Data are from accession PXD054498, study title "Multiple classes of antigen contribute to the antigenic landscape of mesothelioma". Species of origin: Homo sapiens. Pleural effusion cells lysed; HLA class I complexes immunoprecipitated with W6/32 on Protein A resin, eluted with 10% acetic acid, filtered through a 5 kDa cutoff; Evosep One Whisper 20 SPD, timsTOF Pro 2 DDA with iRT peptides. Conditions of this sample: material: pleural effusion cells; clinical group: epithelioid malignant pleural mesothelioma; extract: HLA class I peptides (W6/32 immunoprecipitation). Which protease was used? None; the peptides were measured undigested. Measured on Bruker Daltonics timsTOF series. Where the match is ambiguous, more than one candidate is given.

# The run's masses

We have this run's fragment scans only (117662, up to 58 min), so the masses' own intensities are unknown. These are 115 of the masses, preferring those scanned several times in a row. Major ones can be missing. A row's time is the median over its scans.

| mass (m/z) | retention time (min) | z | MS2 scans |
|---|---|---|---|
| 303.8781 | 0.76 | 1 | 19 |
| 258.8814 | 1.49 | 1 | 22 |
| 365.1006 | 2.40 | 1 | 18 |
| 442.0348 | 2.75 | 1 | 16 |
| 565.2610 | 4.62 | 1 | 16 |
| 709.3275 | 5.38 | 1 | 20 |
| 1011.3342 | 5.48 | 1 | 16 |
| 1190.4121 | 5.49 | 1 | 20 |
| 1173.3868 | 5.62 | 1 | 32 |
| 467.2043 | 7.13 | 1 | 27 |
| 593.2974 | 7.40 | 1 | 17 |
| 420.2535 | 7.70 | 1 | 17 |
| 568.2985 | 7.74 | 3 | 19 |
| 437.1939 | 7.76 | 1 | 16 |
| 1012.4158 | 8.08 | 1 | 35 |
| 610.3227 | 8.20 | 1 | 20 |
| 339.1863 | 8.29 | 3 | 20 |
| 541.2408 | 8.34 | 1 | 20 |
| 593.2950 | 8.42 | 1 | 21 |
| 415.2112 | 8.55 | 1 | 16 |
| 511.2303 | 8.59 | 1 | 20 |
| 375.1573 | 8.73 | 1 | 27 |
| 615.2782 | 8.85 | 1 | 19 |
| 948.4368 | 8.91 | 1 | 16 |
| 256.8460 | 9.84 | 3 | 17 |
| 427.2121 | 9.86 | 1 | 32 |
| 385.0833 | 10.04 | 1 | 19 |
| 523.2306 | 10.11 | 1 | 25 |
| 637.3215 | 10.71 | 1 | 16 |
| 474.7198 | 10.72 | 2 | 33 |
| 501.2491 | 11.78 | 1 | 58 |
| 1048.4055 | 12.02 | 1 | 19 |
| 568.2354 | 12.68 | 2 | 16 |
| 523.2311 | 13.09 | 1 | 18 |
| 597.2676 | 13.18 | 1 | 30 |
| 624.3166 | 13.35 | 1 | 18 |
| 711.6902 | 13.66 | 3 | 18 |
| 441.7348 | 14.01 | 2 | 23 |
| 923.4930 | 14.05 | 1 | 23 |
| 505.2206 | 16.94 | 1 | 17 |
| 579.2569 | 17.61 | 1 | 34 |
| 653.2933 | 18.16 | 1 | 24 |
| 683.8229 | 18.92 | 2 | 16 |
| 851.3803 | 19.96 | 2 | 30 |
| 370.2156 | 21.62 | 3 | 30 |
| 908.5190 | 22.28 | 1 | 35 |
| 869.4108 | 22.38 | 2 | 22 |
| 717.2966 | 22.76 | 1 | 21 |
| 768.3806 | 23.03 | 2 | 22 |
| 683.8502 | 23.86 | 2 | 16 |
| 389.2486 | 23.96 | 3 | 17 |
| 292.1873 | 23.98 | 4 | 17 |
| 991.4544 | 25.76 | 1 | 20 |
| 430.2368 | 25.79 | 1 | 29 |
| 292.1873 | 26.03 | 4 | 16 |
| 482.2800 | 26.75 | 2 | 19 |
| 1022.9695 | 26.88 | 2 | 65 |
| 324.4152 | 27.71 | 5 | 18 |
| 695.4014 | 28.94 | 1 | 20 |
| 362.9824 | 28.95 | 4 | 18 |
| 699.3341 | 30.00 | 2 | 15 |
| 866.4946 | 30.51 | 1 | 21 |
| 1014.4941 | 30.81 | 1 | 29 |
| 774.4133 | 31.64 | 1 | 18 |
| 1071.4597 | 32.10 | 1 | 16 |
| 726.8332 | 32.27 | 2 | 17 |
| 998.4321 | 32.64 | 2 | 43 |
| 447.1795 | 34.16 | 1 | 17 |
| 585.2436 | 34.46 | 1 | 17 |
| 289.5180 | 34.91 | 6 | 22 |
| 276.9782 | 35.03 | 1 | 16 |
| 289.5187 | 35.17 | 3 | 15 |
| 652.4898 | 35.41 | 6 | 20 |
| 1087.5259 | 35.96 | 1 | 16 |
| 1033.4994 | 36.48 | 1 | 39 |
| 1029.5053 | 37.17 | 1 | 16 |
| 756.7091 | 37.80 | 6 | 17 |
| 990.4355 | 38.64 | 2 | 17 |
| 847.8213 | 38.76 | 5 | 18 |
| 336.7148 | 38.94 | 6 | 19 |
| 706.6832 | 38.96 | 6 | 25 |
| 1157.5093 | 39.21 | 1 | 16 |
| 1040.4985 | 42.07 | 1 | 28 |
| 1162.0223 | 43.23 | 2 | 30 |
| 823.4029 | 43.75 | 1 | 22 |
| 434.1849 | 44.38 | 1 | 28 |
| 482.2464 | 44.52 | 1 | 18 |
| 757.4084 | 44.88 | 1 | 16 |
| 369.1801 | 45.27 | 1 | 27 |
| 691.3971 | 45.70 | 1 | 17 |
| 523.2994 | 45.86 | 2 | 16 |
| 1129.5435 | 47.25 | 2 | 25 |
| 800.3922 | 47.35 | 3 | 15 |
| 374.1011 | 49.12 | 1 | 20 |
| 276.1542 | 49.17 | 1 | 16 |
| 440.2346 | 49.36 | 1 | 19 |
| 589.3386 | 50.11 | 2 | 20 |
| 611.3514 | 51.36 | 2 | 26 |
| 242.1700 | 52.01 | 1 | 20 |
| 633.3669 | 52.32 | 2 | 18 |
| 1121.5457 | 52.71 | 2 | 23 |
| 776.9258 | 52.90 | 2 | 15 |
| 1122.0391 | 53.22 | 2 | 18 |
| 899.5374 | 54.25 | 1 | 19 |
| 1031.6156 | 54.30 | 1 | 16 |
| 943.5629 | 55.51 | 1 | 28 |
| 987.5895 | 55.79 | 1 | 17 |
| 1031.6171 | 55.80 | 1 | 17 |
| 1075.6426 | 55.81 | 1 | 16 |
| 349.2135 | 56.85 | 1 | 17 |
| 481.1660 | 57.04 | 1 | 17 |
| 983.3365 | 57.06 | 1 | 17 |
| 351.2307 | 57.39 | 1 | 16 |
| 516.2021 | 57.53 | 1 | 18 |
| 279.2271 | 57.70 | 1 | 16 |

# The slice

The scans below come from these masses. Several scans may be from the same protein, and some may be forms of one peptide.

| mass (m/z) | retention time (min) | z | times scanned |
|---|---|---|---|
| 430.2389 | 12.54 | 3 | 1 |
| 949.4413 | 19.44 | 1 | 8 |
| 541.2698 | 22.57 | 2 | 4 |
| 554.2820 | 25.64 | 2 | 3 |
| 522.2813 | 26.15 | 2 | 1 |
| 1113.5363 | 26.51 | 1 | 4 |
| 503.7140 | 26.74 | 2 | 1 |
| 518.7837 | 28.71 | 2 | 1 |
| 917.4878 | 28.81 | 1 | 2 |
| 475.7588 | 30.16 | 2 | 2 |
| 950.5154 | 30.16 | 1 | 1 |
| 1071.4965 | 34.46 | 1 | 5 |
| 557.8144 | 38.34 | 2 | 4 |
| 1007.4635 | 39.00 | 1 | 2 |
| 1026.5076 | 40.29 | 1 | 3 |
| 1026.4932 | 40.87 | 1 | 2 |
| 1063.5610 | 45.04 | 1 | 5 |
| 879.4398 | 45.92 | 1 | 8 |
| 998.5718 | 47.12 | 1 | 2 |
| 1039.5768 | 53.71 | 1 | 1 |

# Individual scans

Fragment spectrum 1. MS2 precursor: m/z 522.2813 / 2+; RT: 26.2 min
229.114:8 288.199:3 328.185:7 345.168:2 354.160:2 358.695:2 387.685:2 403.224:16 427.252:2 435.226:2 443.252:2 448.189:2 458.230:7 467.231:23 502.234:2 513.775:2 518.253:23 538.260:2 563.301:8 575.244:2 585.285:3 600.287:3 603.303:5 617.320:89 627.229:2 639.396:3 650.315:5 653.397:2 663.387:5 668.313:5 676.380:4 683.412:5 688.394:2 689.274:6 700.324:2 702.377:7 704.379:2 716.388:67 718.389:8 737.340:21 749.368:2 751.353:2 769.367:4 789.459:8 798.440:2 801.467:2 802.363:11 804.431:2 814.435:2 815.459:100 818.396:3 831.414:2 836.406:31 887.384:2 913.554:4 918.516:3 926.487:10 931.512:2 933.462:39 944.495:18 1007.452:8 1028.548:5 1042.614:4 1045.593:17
Leading candidate: VEVVVDDRL
Chance of being right: 0.99
Alternative assignments: none
From: Calpain-2 catalytic subunit (CAPN2, P17655)
Peaks accounted for: 229.114: b2; 288.199: y2; 328.185: b3; 358.695: y6++; 403.224: y3; 427.252: b4; 513.775: p-NH3++; 518.253: y4; 600.287: y5-NH3; 617.320: y5; 716.388: y6; 798.440: y7-NH3; 815.459: y7; 926.487: y8-H2O; 944.495: y8

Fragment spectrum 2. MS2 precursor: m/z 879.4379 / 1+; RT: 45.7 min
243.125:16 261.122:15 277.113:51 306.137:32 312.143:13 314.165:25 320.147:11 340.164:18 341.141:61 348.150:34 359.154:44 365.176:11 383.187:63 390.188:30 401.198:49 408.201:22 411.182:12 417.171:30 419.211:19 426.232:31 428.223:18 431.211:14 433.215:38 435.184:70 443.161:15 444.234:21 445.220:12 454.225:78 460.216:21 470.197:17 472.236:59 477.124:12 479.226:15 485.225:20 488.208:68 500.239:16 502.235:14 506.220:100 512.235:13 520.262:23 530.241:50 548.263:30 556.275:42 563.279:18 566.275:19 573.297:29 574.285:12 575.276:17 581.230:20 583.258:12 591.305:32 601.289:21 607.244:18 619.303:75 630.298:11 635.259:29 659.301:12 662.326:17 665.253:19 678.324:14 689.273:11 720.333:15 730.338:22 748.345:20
Leading candidate: AEISAFEL
Chance of being right: 0.99
Alternative assignments: none
From: Calpain-2 catalytic subunit (CAPN2, P17655)
Peaks accounted for: 306.137: int SAF; 314.165: b3; 348.150: int AFE; 383.187: b4-H2O; 401.198: b4; 408.201: y3; 435.184: int SAFE; 444.234: a5; 454.225: b5-H2O; 472.236: b5; 548.263: y5-H2O; 566.275: y5; 591.305: a6; 601.289: b6-H2O; 619.303: b6; 730.338: b7-H2O; 748.345: b7

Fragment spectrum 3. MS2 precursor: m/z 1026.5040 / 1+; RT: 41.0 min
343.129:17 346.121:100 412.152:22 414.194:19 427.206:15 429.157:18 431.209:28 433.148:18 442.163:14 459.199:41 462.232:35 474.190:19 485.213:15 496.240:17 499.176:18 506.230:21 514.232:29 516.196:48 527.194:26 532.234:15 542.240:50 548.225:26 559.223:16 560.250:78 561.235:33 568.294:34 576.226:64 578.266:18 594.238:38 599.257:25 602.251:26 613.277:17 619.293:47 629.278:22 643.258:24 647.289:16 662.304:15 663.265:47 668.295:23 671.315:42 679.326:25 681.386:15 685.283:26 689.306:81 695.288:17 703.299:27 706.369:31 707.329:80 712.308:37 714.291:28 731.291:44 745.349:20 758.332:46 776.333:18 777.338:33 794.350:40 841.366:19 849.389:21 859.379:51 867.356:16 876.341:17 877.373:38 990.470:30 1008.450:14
Leading candidate: TEDITFSTL
Chance of being right: 0.90
Alternative assignments: none
From: Glutamine--fructose-6-phosphate aminotransferase [isomerizing] 2 (GFPT2, O94808)
Peaks accounted for: 346.121: b3; 431.209: a4; 459.199: b4; 542.240: b5-H2O; 560.250: b5; 568.294: y5; 679.326: a6; 681.386: y6; 689.306: b6-H2O; 707.329: b6; 776.333: b7-H2O; 794.350: b7; 877.373: b8-H2O

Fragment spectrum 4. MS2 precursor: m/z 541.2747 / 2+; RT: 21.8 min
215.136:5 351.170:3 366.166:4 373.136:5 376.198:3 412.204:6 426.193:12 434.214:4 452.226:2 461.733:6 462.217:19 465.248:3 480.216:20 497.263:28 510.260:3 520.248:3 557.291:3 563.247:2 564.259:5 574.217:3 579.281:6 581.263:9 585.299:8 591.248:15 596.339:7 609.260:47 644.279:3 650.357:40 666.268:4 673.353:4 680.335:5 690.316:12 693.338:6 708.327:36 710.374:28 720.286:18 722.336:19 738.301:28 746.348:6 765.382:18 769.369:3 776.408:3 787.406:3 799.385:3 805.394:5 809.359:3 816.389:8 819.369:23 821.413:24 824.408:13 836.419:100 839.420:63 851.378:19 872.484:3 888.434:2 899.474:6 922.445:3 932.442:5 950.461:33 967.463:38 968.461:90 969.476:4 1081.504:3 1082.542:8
Leading candidate: LEENVHEVL
Chance of being right: 0.99
Alternative assignments: none
From: Ribosome quality control complex subunit TCF25 (TCF25, Q9BQ70)
Peaks accounted for: 215.136: a2; 351.170: int NVH; 373.136: int EEN; 426.193: b7++; 465.248: int VHEV; 480.216: int ENVH; 497.263: y4; 596.339: y5; 693.338: y6-NH3; 710.374: y6; 722.336: b6; 821.413: y7-H2O; 839.420: y7; 851.378: b7; 922.445: a8; 932.442: b8-H2O; 950.461: b8; 968.461: y8; 969.476: y8 isotope
Probable co-eluting peptide: IMADIRAQY (2+), giving 650.357: y5; 765.382: y6; 836.419: y7; 899.474: b8; 967.463: y8

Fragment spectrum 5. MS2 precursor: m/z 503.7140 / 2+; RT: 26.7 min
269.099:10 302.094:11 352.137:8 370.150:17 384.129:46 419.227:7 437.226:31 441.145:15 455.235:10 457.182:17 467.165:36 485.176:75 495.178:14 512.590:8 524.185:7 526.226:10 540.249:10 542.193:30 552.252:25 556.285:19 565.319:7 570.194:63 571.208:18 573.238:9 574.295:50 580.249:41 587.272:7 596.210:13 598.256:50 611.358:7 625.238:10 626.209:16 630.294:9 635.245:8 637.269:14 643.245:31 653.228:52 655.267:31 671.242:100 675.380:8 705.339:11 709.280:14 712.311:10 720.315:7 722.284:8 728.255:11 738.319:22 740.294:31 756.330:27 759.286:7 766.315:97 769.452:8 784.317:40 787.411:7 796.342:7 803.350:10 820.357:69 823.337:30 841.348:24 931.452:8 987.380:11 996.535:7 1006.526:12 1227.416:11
Leading candidate: GEDMHTIGF
Chance of being right: 0.99
Alternative assignments: none
From: Calpain-2 catalytic subunit (CAPN2, P17655)
Peaks accounted for: 302.094: b3; 352.137: int MHT-H2O; 370.150: int MHT; 384.129: int DMH; 419.227: y4-H2O; 437.226: y4; 485.176: int DMHT; 542.193: a5; 556.285: y5-H2O; 570.194: b5; 574.295: y5; 643.245: a6; 653.228: b6-H2O; 671.242: b6; 705.339: y6; 756.330: a7; 766.315: b7-H2O; 784.317: b7; 820.357: y7; 823.337: b8-H2O; 841.348: b8

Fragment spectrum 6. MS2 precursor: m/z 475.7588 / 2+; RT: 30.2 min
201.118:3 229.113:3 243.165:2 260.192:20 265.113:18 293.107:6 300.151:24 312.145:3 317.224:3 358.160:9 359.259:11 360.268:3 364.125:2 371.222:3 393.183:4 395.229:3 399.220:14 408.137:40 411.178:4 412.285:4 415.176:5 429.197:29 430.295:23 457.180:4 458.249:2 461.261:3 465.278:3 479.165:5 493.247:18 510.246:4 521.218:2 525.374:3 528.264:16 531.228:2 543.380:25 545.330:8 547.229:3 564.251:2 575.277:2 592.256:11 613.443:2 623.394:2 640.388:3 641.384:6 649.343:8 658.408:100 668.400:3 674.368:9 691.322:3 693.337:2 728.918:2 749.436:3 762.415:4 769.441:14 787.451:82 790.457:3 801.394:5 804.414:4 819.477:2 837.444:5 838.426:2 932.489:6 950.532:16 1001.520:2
Leading candidate: YEDIAVKL
Chance of being right: 0.99
Alternative assignments: none
From: UDP-N-acetylglucosamine--peptide N-acetylglucosaminyltransferase 110 kDa subunit (OGT, O15294)
Peaks accounted for: 201.118: int DI-CO; 229.113: int DI; 243.165: y2-NH3; 260.192: y2; 265.113: a2; 293.107: b2; 300.151: int DIA; 358.160: int EDI; 359.259: y3; 360.268: y3 isotope; 399.220: int DIAV; 408.137: b3; 412.285: y4-H2O; 429.197: int EDIA; 430.295: y4; 521.218: b4; 543.380: y5; 564.251: a5; 592.256: b5; 640.388: y6-H2O; 641.384: y6-NH3; 658.408: y6; 691.322: b6; 769.441: y7-H2O; 787.451: y7; 801.394: b7-H2O

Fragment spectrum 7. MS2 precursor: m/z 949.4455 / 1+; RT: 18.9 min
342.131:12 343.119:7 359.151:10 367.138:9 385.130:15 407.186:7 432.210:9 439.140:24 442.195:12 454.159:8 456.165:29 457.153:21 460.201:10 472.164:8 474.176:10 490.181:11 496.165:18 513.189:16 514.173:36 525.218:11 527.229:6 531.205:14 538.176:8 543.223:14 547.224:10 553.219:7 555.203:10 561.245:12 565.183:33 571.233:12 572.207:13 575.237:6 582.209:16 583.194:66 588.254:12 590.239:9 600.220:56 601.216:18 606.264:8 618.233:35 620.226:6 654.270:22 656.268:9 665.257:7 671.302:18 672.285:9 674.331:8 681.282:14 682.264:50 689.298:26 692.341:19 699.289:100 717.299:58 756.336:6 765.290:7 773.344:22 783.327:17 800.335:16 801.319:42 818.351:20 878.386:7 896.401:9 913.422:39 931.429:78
Leading candidate: QETDGSVTL
Chance of being right: 0.99
Alternative assignments: none
From: Alpha-mannosidase 2C1 (MAN2C1, Q9NTJ4)
Peaks accounted for: 359.151: b3; 456.165: b4-H2O; 457.153: b4-NH3; 474.176: b4; 513.189: b5-H2O; 514.173: b5-NH3; 531.205: b5; 590.239: a6; 600.220: b6-H2O; 601.216: b6-NH3; 618.233: b6; 674.331: y7-H2O; 689.298: a7; 692.341: y7; 699.289: b7-H2O; 717.299: b7; 800.335: b8-H2O; 801.319: b8-NH3; 818.351: b8; 931.429: p-H2O

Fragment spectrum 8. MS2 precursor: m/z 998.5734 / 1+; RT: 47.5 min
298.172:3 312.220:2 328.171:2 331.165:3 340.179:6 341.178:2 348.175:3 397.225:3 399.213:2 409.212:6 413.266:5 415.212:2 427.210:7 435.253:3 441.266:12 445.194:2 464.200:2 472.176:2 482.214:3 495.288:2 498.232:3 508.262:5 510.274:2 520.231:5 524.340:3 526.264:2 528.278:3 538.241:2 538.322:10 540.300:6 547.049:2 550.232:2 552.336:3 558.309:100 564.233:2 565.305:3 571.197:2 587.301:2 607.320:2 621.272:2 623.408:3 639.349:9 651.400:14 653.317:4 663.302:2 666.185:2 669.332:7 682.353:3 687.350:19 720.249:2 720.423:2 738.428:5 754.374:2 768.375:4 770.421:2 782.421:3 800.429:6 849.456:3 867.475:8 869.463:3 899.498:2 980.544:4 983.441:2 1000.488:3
Leading candidate: VVIEPISEL
Chance of being right: 0.99
Alternative assignments: none
From: Zinc finger protein 40 (HIVEP1, P15822)
Peaks accounted for: 298.172: int PIS; 312.220: b3; 340.179: int IEP; 341.178: int IEP isotope; 348.175: y3; 413.266: a4; 427.210: int EPIS; 441.266: b4; 538.322: b5; 540.300: y5-H2O; 558.309: y5; 623.408: a6; 651.400: b6; 669.332: y6-H2O; 687.350: y6; 720.423: b7-H2O; 738.428: b7; 782.421: y7-H2O; 800.429: y7; 849.456: b8-H2O; 867.475: b8; 899.498: y8; 980.544: p-H2O

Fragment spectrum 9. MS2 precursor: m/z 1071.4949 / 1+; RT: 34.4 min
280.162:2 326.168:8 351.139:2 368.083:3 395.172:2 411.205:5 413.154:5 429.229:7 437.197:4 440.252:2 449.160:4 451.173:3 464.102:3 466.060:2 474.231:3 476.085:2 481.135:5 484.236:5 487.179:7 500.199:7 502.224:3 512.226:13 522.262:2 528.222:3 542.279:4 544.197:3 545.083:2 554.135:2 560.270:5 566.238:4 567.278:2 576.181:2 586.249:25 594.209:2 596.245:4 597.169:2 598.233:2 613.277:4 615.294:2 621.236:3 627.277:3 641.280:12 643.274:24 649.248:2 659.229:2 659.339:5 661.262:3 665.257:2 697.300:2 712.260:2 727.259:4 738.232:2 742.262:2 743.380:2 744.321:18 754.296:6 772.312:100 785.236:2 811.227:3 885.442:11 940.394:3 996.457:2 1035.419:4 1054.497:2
Leading candidate: GEPEVMEPAL
Chance of being right: 0.99
Alternative assignments: none
From: Nucleolar protein 6 (NOL6, Q9H6R4)
Peaks accounted for: 326.168: int PEV; 413.154: b4; 429.229: y4; 484.236: a5; 512.226: b5; 542.279: y5-H2O; 560.270: y5; 586.249: int PEVME; 643.274: b6; 659.339: y6; 744.321: a7; 754.296: b7-H2O; 772.312: b7; 885.442: y8; 940.394: b9; 996.457: y9-H2O; 1054.497: p-NH3

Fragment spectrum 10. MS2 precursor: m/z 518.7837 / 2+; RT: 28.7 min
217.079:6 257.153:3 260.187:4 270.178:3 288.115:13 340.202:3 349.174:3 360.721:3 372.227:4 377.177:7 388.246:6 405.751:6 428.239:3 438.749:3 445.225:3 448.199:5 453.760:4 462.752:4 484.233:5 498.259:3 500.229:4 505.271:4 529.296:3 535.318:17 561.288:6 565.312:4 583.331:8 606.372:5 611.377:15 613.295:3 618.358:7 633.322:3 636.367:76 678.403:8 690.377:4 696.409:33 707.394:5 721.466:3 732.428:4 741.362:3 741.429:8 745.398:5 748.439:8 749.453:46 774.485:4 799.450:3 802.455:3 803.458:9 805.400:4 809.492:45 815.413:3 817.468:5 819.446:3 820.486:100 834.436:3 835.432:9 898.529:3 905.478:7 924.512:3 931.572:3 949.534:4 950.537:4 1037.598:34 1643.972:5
Leading candidate: SEAITFQKL
Chance of being right: 0.99
Alternative assignments: none
From: Calpain-2 catalytic subunit (CAPN2, P17655)
Peaks accounted for: 217.079: b2; 260.187: y2; 288.115: b3; 377.177: int TFQ; 388.246: y3; 484.233: b5-H2O; 505.271: int TFQK; 535.318: y4; 618.358: y5-H2O; 636.367: y5; 732.428: y6-NH3; 749.453: y6; 802.455: y7-H2O; 803.458: y7-NH3; 820.486: y7; 905.478: b8; 949.534: y8; 950.537: y8 isotope

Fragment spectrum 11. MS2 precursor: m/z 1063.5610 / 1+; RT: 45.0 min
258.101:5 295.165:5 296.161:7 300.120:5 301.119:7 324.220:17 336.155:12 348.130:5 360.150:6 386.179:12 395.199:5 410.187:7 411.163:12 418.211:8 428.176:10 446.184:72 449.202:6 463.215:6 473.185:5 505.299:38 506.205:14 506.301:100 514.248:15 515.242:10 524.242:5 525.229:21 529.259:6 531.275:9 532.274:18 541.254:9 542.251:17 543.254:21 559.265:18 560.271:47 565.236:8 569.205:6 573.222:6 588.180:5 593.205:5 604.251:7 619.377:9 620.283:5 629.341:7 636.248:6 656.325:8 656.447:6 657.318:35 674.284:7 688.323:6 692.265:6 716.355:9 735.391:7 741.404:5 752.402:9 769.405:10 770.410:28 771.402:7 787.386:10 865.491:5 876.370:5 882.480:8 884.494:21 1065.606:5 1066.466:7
Leading candidate: STEQIPILY
Chance of being right: 0.99
Alternative assignments: none
From: Glutamine--fructose-6-phosphate aminotransferase [isomerizing] 2 (GFPT2, O94808)
Peaks accounted for: 295.165: y2; 428.176: b4-H2O; 446.184: b4; 505.299: y4; 531.275: a5; 541.254: b5-H2O; 542.251: b5-NH3; 559.265: b5; 656.325: b6; 741.404: a7; 752.402: b7-NH3; 769.405: b7; 882.480: b8

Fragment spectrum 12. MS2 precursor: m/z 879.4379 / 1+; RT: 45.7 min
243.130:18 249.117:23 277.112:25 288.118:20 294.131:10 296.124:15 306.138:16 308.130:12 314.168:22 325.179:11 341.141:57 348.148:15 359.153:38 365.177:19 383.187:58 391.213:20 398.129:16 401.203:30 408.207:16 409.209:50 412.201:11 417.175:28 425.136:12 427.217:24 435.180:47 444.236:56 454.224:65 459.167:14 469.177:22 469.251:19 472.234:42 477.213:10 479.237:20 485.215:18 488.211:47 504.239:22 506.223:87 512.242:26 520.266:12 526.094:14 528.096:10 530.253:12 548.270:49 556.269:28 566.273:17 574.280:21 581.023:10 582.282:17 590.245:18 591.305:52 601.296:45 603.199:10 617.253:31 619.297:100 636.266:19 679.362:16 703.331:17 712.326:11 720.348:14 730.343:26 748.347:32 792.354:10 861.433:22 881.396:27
The same precursor as scan 2 and at about the same time. Shared peaks include that scan's b3, b4, b5, b6, b7, y3 and y5.
Leading candidate: AEISAFEL
Chance of being right: 0.99
Alternative assignments: none
From: Calpain-2 catalytic subunit (CAPN2, P17655)
Peaks accounted for: 243.130: y2-H2O; 306.138: int SAF; 314.168: b3; 348.148: int AFE; 383.187: b4-H2O; 401.203: b4; 408.207: y3; 435.180: int SAFE; 444.236: a5; 454.224: b5-H2O; 472.234: b5; 479.237: y4; 548.270: y5-H2O; 566.273: y5; 591.305: a6; 601.296: b6-H2O; 619.297: b6; 679.362: y6; 720.348: a7; 730.343: b7-H2O; 748.347: b7; 861.433: p-H2O

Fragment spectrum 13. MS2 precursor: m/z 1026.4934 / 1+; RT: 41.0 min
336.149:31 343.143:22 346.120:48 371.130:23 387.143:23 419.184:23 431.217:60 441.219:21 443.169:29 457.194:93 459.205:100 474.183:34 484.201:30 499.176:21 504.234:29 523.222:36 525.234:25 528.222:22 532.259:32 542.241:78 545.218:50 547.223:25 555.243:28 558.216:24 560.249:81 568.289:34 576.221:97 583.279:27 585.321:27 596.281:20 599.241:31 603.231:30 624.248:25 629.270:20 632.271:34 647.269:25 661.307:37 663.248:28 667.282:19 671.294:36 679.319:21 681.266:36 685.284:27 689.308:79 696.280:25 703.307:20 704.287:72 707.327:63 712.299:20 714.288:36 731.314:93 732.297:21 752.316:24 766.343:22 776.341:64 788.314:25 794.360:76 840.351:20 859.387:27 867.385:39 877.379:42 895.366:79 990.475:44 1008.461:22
The same precursor as scan 3 and at about the same time. Recurring here: scan 3's b3, b4, b5, b6, b7 and y5.
Leading candidate: TEDITFSTL
Chance of being right: 0.99
Alternative assignments: none
From: Glutamine--fructose-6-phosphate aminotransferase [isomerizing] 2 (GFPT2, O94808)
Peaks accounted for: 336.149: int TFS; 346.120: b3; 459.205: b4; 532.259: a5; 542.241: b5-H2O; 560.249: b5; 568.289: y5; 679.319: a6; 689.308: b6-H2O; 707.327: b6; 766.343: a7; 776.341: b7-H2O; 794.360: b7; 877.379: b8-H2O; 1008.461: p-H2O

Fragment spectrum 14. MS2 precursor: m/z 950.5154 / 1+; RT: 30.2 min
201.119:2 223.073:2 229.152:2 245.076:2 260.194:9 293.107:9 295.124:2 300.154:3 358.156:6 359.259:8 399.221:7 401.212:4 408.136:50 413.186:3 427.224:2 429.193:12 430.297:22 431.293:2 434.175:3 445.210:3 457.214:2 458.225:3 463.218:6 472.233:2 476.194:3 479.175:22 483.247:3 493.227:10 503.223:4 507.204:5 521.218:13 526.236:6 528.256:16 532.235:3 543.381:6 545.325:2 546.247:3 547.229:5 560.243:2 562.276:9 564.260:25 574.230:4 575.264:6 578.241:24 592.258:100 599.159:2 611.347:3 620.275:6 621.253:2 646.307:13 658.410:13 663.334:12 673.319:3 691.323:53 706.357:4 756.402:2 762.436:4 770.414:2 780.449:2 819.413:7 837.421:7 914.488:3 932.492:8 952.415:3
Same neutral mass as scan 6, in a different charge state and at about the same time. Shared peaks include scan 6's b4, b5, b6, y2, y3, y4, y5 and y6.
Leading candidate: YEDIAVKL
Chance of being right: 0.99
Alternative assignments: none
From: UDP-N-acetylglucosamine--peptide N-acetylglucosaminyltransferase 110 kDa subunit (OGT, O15294)
Peaks accounted for: 245.076: int ED; 260.194: y2; 293.107: b2; 300.154: int DIA; 358.156: int EDI; 359.259: y3; 399.221: int DIAV; 408.136: b3; 429.193: int EDIA; 430.297: y4; 431.293: y4 isotope; 493.227: a4; 521.218: b4; 543.381: y5; 564.260: a5; 592.258: b5; 658.410: y6; 663.334: a6; 673.319: b6-H2O; 691.323: b6; 770.414: y7-NH3; 819.413: b7; 932.492: p-H2O

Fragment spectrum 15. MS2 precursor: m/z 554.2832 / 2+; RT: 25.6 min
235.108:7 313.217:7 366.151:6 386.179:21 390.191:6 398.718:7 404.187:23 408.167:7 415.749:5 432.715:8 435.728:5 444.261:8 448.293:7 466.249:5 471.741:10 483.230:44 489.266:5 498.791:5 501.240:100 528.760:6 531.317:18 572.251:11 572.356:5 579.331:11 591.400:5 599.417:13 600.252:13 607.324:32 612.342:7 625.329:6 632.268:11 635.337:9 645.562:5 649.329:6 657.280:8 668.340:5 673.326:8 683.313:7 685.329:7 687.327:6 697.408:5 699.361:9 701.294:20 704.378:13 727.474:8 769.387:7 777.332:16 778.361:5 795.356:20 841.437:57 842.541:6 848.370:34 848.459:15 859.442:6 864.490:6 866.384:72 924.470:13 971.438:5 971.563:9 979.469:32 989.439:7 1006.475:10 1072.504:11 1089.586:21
Leading candidate: KLAYMPHTF
Chance of being right: 0.99
Alternative assignments: none
From: UDP-N-acetylglucosamine--peptide N-acetylglucosaminyltransferase 110 kDa subunit (OGT, O15294)
Peaks accounted for: 235.108: int AY; 313.217: b3; 366.151: int AYM; 386.179: y3-H2O; 404.187: y3; 471.741: b8++; 483.230: y4-H2O; 501.240: y4; 579.331: a5; 607.324: b5; 632.268: y5; 687.327: b6-NH3; 704.378: b6; 777.332: y6-H2O; 795.356: y6; 841.437: b7; 848.370: y7-H2O; 866.384: y7; 924.470: b8-H2O; 979.469: y8

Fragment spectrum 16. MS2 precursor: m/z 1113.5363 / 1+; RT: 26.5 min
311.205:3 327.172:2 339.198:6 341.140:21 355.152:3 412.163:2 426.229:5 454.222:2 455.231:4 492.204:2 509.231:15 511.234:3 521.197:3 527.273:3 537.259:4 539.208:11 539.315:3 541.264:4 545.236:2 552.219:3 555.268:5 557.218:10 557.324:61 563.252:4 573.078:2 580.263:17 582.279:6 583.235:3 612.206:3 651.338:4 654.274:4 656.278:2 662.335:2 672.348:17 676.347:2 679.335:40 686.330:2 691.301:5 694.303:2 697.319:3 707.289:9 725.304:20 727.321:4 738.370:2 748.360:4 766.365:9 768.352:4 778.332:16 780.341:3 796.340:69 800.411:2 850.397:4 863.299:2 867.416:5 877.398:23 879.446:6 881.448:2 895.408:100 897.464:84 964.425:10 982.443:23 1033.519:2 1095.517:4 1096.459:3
Leading candidate: SEPQDPAAVSL
Chance of being right: 0.99
Alternative assignments: none
From: Mitotic-spindle organizing protein 2A (MZT2A, Q6P582) (or a close relative)
Peaks accounted for: 339.198: int PAAV; 341.140: int PQD; 426.229: int PAAVS; 509.231: int PQDPA; 539.208: b5-H2O; 539.315: y6-H2O; 557.218: b5; 557.324: y6; 580.263: int PQDPAA; 654.274: b6; 672.348: y7; 697.319: a7; 707.289: b7-H2O; 725.304: b7; 768.352: a8; 778.332: b8-H2O; 796.340: b8; 800.411: y8; 867.416: a9; 877.398: b9-H2O; 879.446: y9-H2O; 895.408: b9; 897.464: y9; 964.425: b10-H2O; 982.443: b10; 1095.517: p-H2O

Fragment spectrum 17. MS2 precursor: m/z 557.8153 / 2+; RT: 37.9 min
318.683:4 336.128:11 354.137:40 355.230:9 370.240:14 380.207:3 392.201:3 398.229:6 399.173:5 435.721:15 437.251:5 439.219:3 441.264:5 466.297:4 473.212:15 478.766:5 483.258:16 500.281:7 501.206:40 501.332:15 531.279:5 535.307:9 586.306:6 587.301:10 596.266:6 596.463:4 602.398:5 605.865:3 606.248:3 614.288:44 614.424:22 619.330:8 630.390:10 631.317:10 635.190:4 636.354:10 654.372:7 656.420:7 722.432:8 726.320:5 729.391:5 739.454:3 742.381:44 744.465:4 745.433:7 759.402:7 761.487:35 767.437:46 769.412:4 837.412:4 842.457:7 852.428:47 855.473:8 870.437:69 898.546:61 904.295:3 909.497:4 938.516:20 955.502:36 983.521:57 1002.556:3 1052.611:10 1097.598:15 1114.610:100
Leading candidate: SEHFLKQLL
Chance of being right: 0.99
Alternative assignments: none
From: ADP-ribosylhydrolase ARH3 (ADPRS, Q9NX46)
Peaks accounted for: 336.128: b3-H2O; 354.137: b3; 355.230: y3-H2O; 370.240: int LKQ; 435.721: b7++; 441.264: y7-NH3++; 473.212: a4; 483.258: b8-H2O++; 501.206: b4; 501.332: y4; 596.266: b5-H2O; 614.288: b5; 614.424: y5; 742.381: b6; 744.465: y6-NH3; 761.487: y6; 852.428: b7-H2O; 870.437: b7; 898.546: y7; 983.521: b8; 1114.610: p

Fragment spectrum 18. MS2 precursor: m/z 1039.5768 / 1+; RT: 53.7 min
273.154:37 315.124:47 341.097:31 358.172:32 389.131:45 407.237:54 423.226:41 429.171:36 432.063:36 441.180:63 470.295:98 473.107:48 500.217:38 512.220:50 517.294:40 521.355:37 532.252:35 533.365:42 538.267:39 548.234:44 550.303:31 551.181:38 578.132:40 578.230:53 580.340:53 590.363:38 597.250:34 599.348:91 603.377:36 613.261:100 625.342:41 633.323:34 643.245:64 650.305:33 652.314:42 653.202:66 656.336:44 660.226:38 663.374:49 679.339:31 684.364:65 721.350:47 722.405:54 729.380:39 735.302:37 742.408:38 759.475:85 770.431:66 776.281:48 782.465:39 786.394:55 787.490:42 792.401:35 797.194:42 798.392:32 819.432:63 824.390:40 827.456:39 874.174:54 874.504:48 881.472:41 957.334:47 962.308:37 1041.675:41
Leading candidate: KLIDFGLSF
Chance of being right: 0.90
Alternative assignments: none
From: Serine/threonine-protein kinase Kist (UHMK1, Q8TAS1)
Peaks accounted for: 423.226: y4; 470.295: b4; 599.348: b5-H2O; 759.475: a7; 770.431: b7-NH3; 787.490: b7; 798.392: y7; 874.504: b8

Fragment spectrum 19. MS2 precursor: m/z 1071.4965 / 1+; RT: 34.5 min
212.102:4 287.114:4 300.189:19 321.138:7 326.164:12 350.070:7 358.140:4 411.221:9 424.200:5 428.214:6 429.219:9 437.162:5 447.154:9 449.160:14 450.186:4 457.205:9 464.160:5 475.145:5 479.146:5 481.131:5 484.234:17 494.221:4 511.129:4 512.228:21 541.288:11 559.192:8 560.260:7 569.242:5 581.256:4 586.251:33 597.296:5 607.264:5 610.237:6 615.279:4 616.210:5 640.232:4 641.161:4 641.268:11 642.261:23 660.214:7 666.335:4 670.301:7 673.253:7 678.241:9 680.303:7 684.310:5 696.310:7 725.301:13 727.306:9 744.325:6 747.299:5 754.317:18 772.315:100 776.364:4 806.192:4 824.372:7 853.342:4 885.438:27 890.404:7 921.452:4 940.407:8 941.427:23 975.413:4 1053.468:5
The same precursor as scan 9 and at about the same time. Recurring here: scan 9's b5, b7, b9, y4, y5 and y8.
Leading candidate: GEPEVMEPAL
Chance of being right: 0.99
Alternative assignments: none
From: Nucleolar protein 6 (NOL6, Q9H6R4)
Peaks accounted for: 300.189: y3; 326.164: int PEV; 358.140: int MEP; 411.221: y4-H2O; 429.219: y4; 457.205: int PEVM; 484.234: a5; 494.221: b5-H2O; 512.228: b5; 560.260: y5; 586.251: int PEVME; 744.325: a7; 754.317: b7-H2O; 772.315: b7; 885.438: y8; 940.407: b9; 1053.468: p-H2O

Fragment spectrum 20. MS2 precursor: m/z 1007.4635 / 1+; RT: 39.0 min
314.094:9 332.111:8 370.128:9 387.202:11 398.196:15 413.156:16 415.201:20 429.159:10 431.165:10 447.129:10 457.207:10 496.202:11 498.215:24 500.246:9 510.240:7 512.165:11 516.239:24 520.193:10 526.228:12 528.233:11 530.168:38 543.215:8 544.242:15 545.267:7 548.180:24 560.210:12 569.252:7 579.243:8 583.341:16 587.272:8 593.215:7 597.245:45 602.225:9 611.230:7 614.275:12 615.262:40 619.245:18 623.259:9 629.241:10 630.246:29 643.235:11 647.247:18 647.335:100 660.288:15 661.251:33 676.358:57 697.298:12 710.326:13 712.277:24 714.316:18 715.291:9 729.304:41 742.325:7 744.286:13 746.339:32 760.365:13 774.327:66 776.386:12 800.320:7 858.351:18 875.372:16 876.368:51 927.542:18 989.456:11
Leading candidate: SEDPSVNFL
Chance of being right: 0.99
Alternative assignments: none
From: Sequestosome-1 (SQSTM1, Q13501)
Peaks accounted for: 332.111: b3; 398.196: int PSVN; 429.159: b4; 545.267: int PSVNF; 587.272: a6; 597.245: b6-H2O; 615.262: b6; 676.358: y6; 712.277: b7-NH3; 729.304: b7; 858.351: b8-H2O; 876.368: b8; 989.456: p-H2O

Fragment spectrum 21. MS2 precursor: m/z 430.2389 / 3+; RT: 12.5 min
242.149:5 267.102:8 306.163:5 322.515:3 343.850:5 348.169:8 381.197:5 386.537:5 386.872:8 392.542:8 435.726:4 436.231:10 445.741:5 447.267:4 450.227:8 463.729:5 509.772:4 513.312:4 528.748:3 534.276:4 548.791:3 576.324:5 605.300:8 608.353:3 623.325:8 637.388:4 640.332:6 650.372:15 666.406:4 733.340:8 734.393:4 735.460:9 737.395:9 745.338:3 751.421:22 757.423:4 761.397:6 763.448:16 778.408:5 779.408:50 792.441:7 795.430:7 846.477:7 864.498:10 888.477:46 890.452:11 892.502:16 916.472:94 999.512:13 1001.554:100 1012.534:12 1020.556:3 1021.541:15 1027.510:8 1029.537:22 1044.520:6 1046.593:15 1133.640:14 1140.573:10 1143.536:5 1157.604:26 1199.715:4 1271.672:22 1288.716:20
Leading candidate: HEVKERHIQL
Chance of being right: 0.99
Alternative assignments: none
From: Glutamine--fructose-6-phosphate aminotransferase [isomerizing] 2 (GFPT2, O94808)
Peaks accounted for: 242.149: y2-H2O; 267.102: b2; 348.169: b3-H2O; 381.197: b6-H2O++; 450.227: b7-NH3++; 513.312: int VKER; 576.324: y9++; 605.300: b5-H2O; 623.325: b5; 666.406: y5; 751.421: a6; 761.397: b6-H2O; 778.408: y6-NH3; 779.408: b6; 795.430: y6; 888.477: a7; 916.472: b7; 1001.554: a8; 1012.534: b8-NH3; 1029.537: b8; 1133.640: y9-H2O; 1140.573: b9-NH3; 1157.604: b9

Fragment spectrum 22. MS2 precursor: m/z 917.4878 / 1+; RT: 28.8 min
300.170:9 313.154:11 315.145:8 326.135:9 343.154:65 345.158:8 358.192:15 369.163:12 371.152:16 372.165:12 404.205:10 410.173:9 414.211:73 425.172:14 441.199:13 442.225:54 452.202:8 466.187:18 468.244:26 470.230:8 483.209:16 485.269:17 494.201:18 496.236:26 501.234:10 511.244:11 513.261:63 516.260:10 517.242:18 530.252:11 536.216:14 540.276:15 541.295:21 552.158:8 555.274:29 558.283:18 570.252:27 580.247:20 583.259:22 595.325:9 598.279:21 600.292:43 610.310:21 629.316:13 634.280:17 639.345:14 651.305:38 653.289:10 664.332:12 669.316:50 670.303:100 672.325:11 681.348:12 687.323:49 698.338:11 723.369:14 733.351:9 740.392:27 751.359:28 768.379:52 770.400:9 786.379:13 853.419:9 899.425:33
Leading candidate: VENVASSVL
Chance of being right: 0.99
Alternative assignments: none
From: 5'-3' exoribonuclease 1 (XRN1, Q8IZH2)
Peaks accounted for: 343.154: b3; 442.225: b4; 485.269: a5; 496.236: b5-NH3; 513.261: b5; 600.292: b6; 669.316: b7-H2O; 670.303: b7-NH3; 687.323: b7; 768.379: b8-H2O

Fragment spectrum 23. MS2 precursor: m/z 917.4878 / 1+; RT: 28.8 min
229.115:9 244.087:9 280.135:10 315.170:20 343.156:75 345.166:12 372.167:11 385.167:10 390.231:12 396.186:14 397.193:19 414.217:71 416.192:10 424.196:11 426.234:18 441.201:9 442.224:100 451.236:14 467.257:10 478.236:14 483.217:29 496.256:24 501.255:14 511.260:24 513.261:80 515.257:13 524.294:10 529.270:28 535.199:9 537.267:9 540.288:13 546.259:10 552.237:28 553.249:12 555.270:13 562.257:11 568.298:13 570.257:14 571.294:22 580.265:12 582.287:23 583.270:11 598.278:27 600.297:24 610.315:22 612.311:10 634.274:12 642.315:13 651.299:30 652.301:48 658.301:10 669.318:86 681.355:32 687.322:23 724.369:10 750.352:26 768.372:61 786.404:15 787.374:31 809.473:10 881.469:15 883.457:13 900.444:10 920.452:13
The same precursor as scan 22 and at about the same time. Recurring here: scan 22's b3, b4, b5, b6 and b7.
Leading candidate: VENVASSVL
Chance of being right: 0.99
Alternative assignments: none
From: 5'-3' exoribonuclease 1 (XRN1, Q8IZH2)
Peaks accounted for: 229.115: b2; 343.156: b3; 442.224: b4; 513.261: b5; 582.287: b6-H2O; 583.270: b6-NH3; 600.297: b6; 669.318: b7-H2O; 687.322: b7; 768.372: b8-H2O

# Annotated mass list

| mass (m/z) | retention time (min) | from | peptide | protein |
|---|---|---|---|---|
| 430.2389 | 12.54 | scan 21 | HEVKERHIQL | GFPT2 |
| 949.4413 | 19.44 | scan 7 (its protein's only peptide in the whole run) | QETDGSVTL | MAN2C1 (rests on one peptide) |
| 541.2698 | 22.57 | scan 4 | LEENVHEVL | TCF25 |
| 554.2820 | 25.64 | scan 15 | KLAYMPHTF | OGT |
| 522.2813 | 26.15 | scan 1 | VEVVVDDRL | CAPN2 |
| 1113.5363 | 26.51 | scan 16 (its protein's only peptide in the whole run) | SEPQDPAAVSL | MZT2A (or a close relative) (rests on one peptide) |
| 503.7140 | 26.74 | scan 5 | GEDMHTIGF | CAPN2 |
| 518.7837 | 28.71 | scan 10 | SEAITFQKL | CAPN2 |
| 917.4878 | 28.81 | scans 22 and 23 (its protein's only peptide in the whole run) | VENVASSVL | XRN1 (rests on one peptide) |
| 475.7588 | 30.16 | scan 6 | YEDIAVKL | OGT |
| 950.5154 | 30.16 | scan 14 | YEDIAVKL | OGT |
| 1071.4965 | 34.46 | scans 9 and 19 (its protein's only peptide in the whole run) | GEPEVMEPAL | NOL6 (rests on one peptide) |
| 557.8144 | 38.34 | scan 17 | SEHFLKQLL | ADPRS |
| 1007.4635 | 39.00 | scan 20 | SEDPSVNFL | SQSTM1 |
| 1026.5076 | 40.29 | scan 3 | TEDITFSTL | GFPT2 |
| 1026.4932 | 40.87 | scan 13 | TEDITFSTL | GFPT2 |
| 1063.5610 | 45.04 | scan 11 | STEQIPILY | GFPT2 |
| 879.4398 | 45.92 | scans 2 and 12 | AEISAFEL | CAPN2 |
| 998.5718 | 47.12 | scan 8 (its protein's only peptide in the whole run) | VVIEPISEL | HIVEP1 (rests on one peptide) |
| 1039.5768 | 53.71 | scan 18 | KLIDFGLSF | UHMK1 |

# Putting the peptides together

- Scans 1, 2, 5, 10 and 12: 4 peptides of Calpain-2 catalytic subunit (CAPN2, P17655). These scans cover residues 150-158, 250-258, 423-431 and 546-553 of its 700 residues.
- Scans 3, 11, 13 and 21: 3 peptides of Glutamine--fructose-6-phosphate aminotransferase [isomerizing] 2 (GFPT2, O94808). These scans cover residues 47-56, 162-170 and 215-223 of its 682 residues.
- Scans 6, 14 and 15: 2 peptides of UDP-N-acetylglucosamine--peptide N-acetylglucosaminyltransferase 110 kDa subunit (OGT, O15294). These scans cover residues 695-703 and 976-983 of its 1046 residues.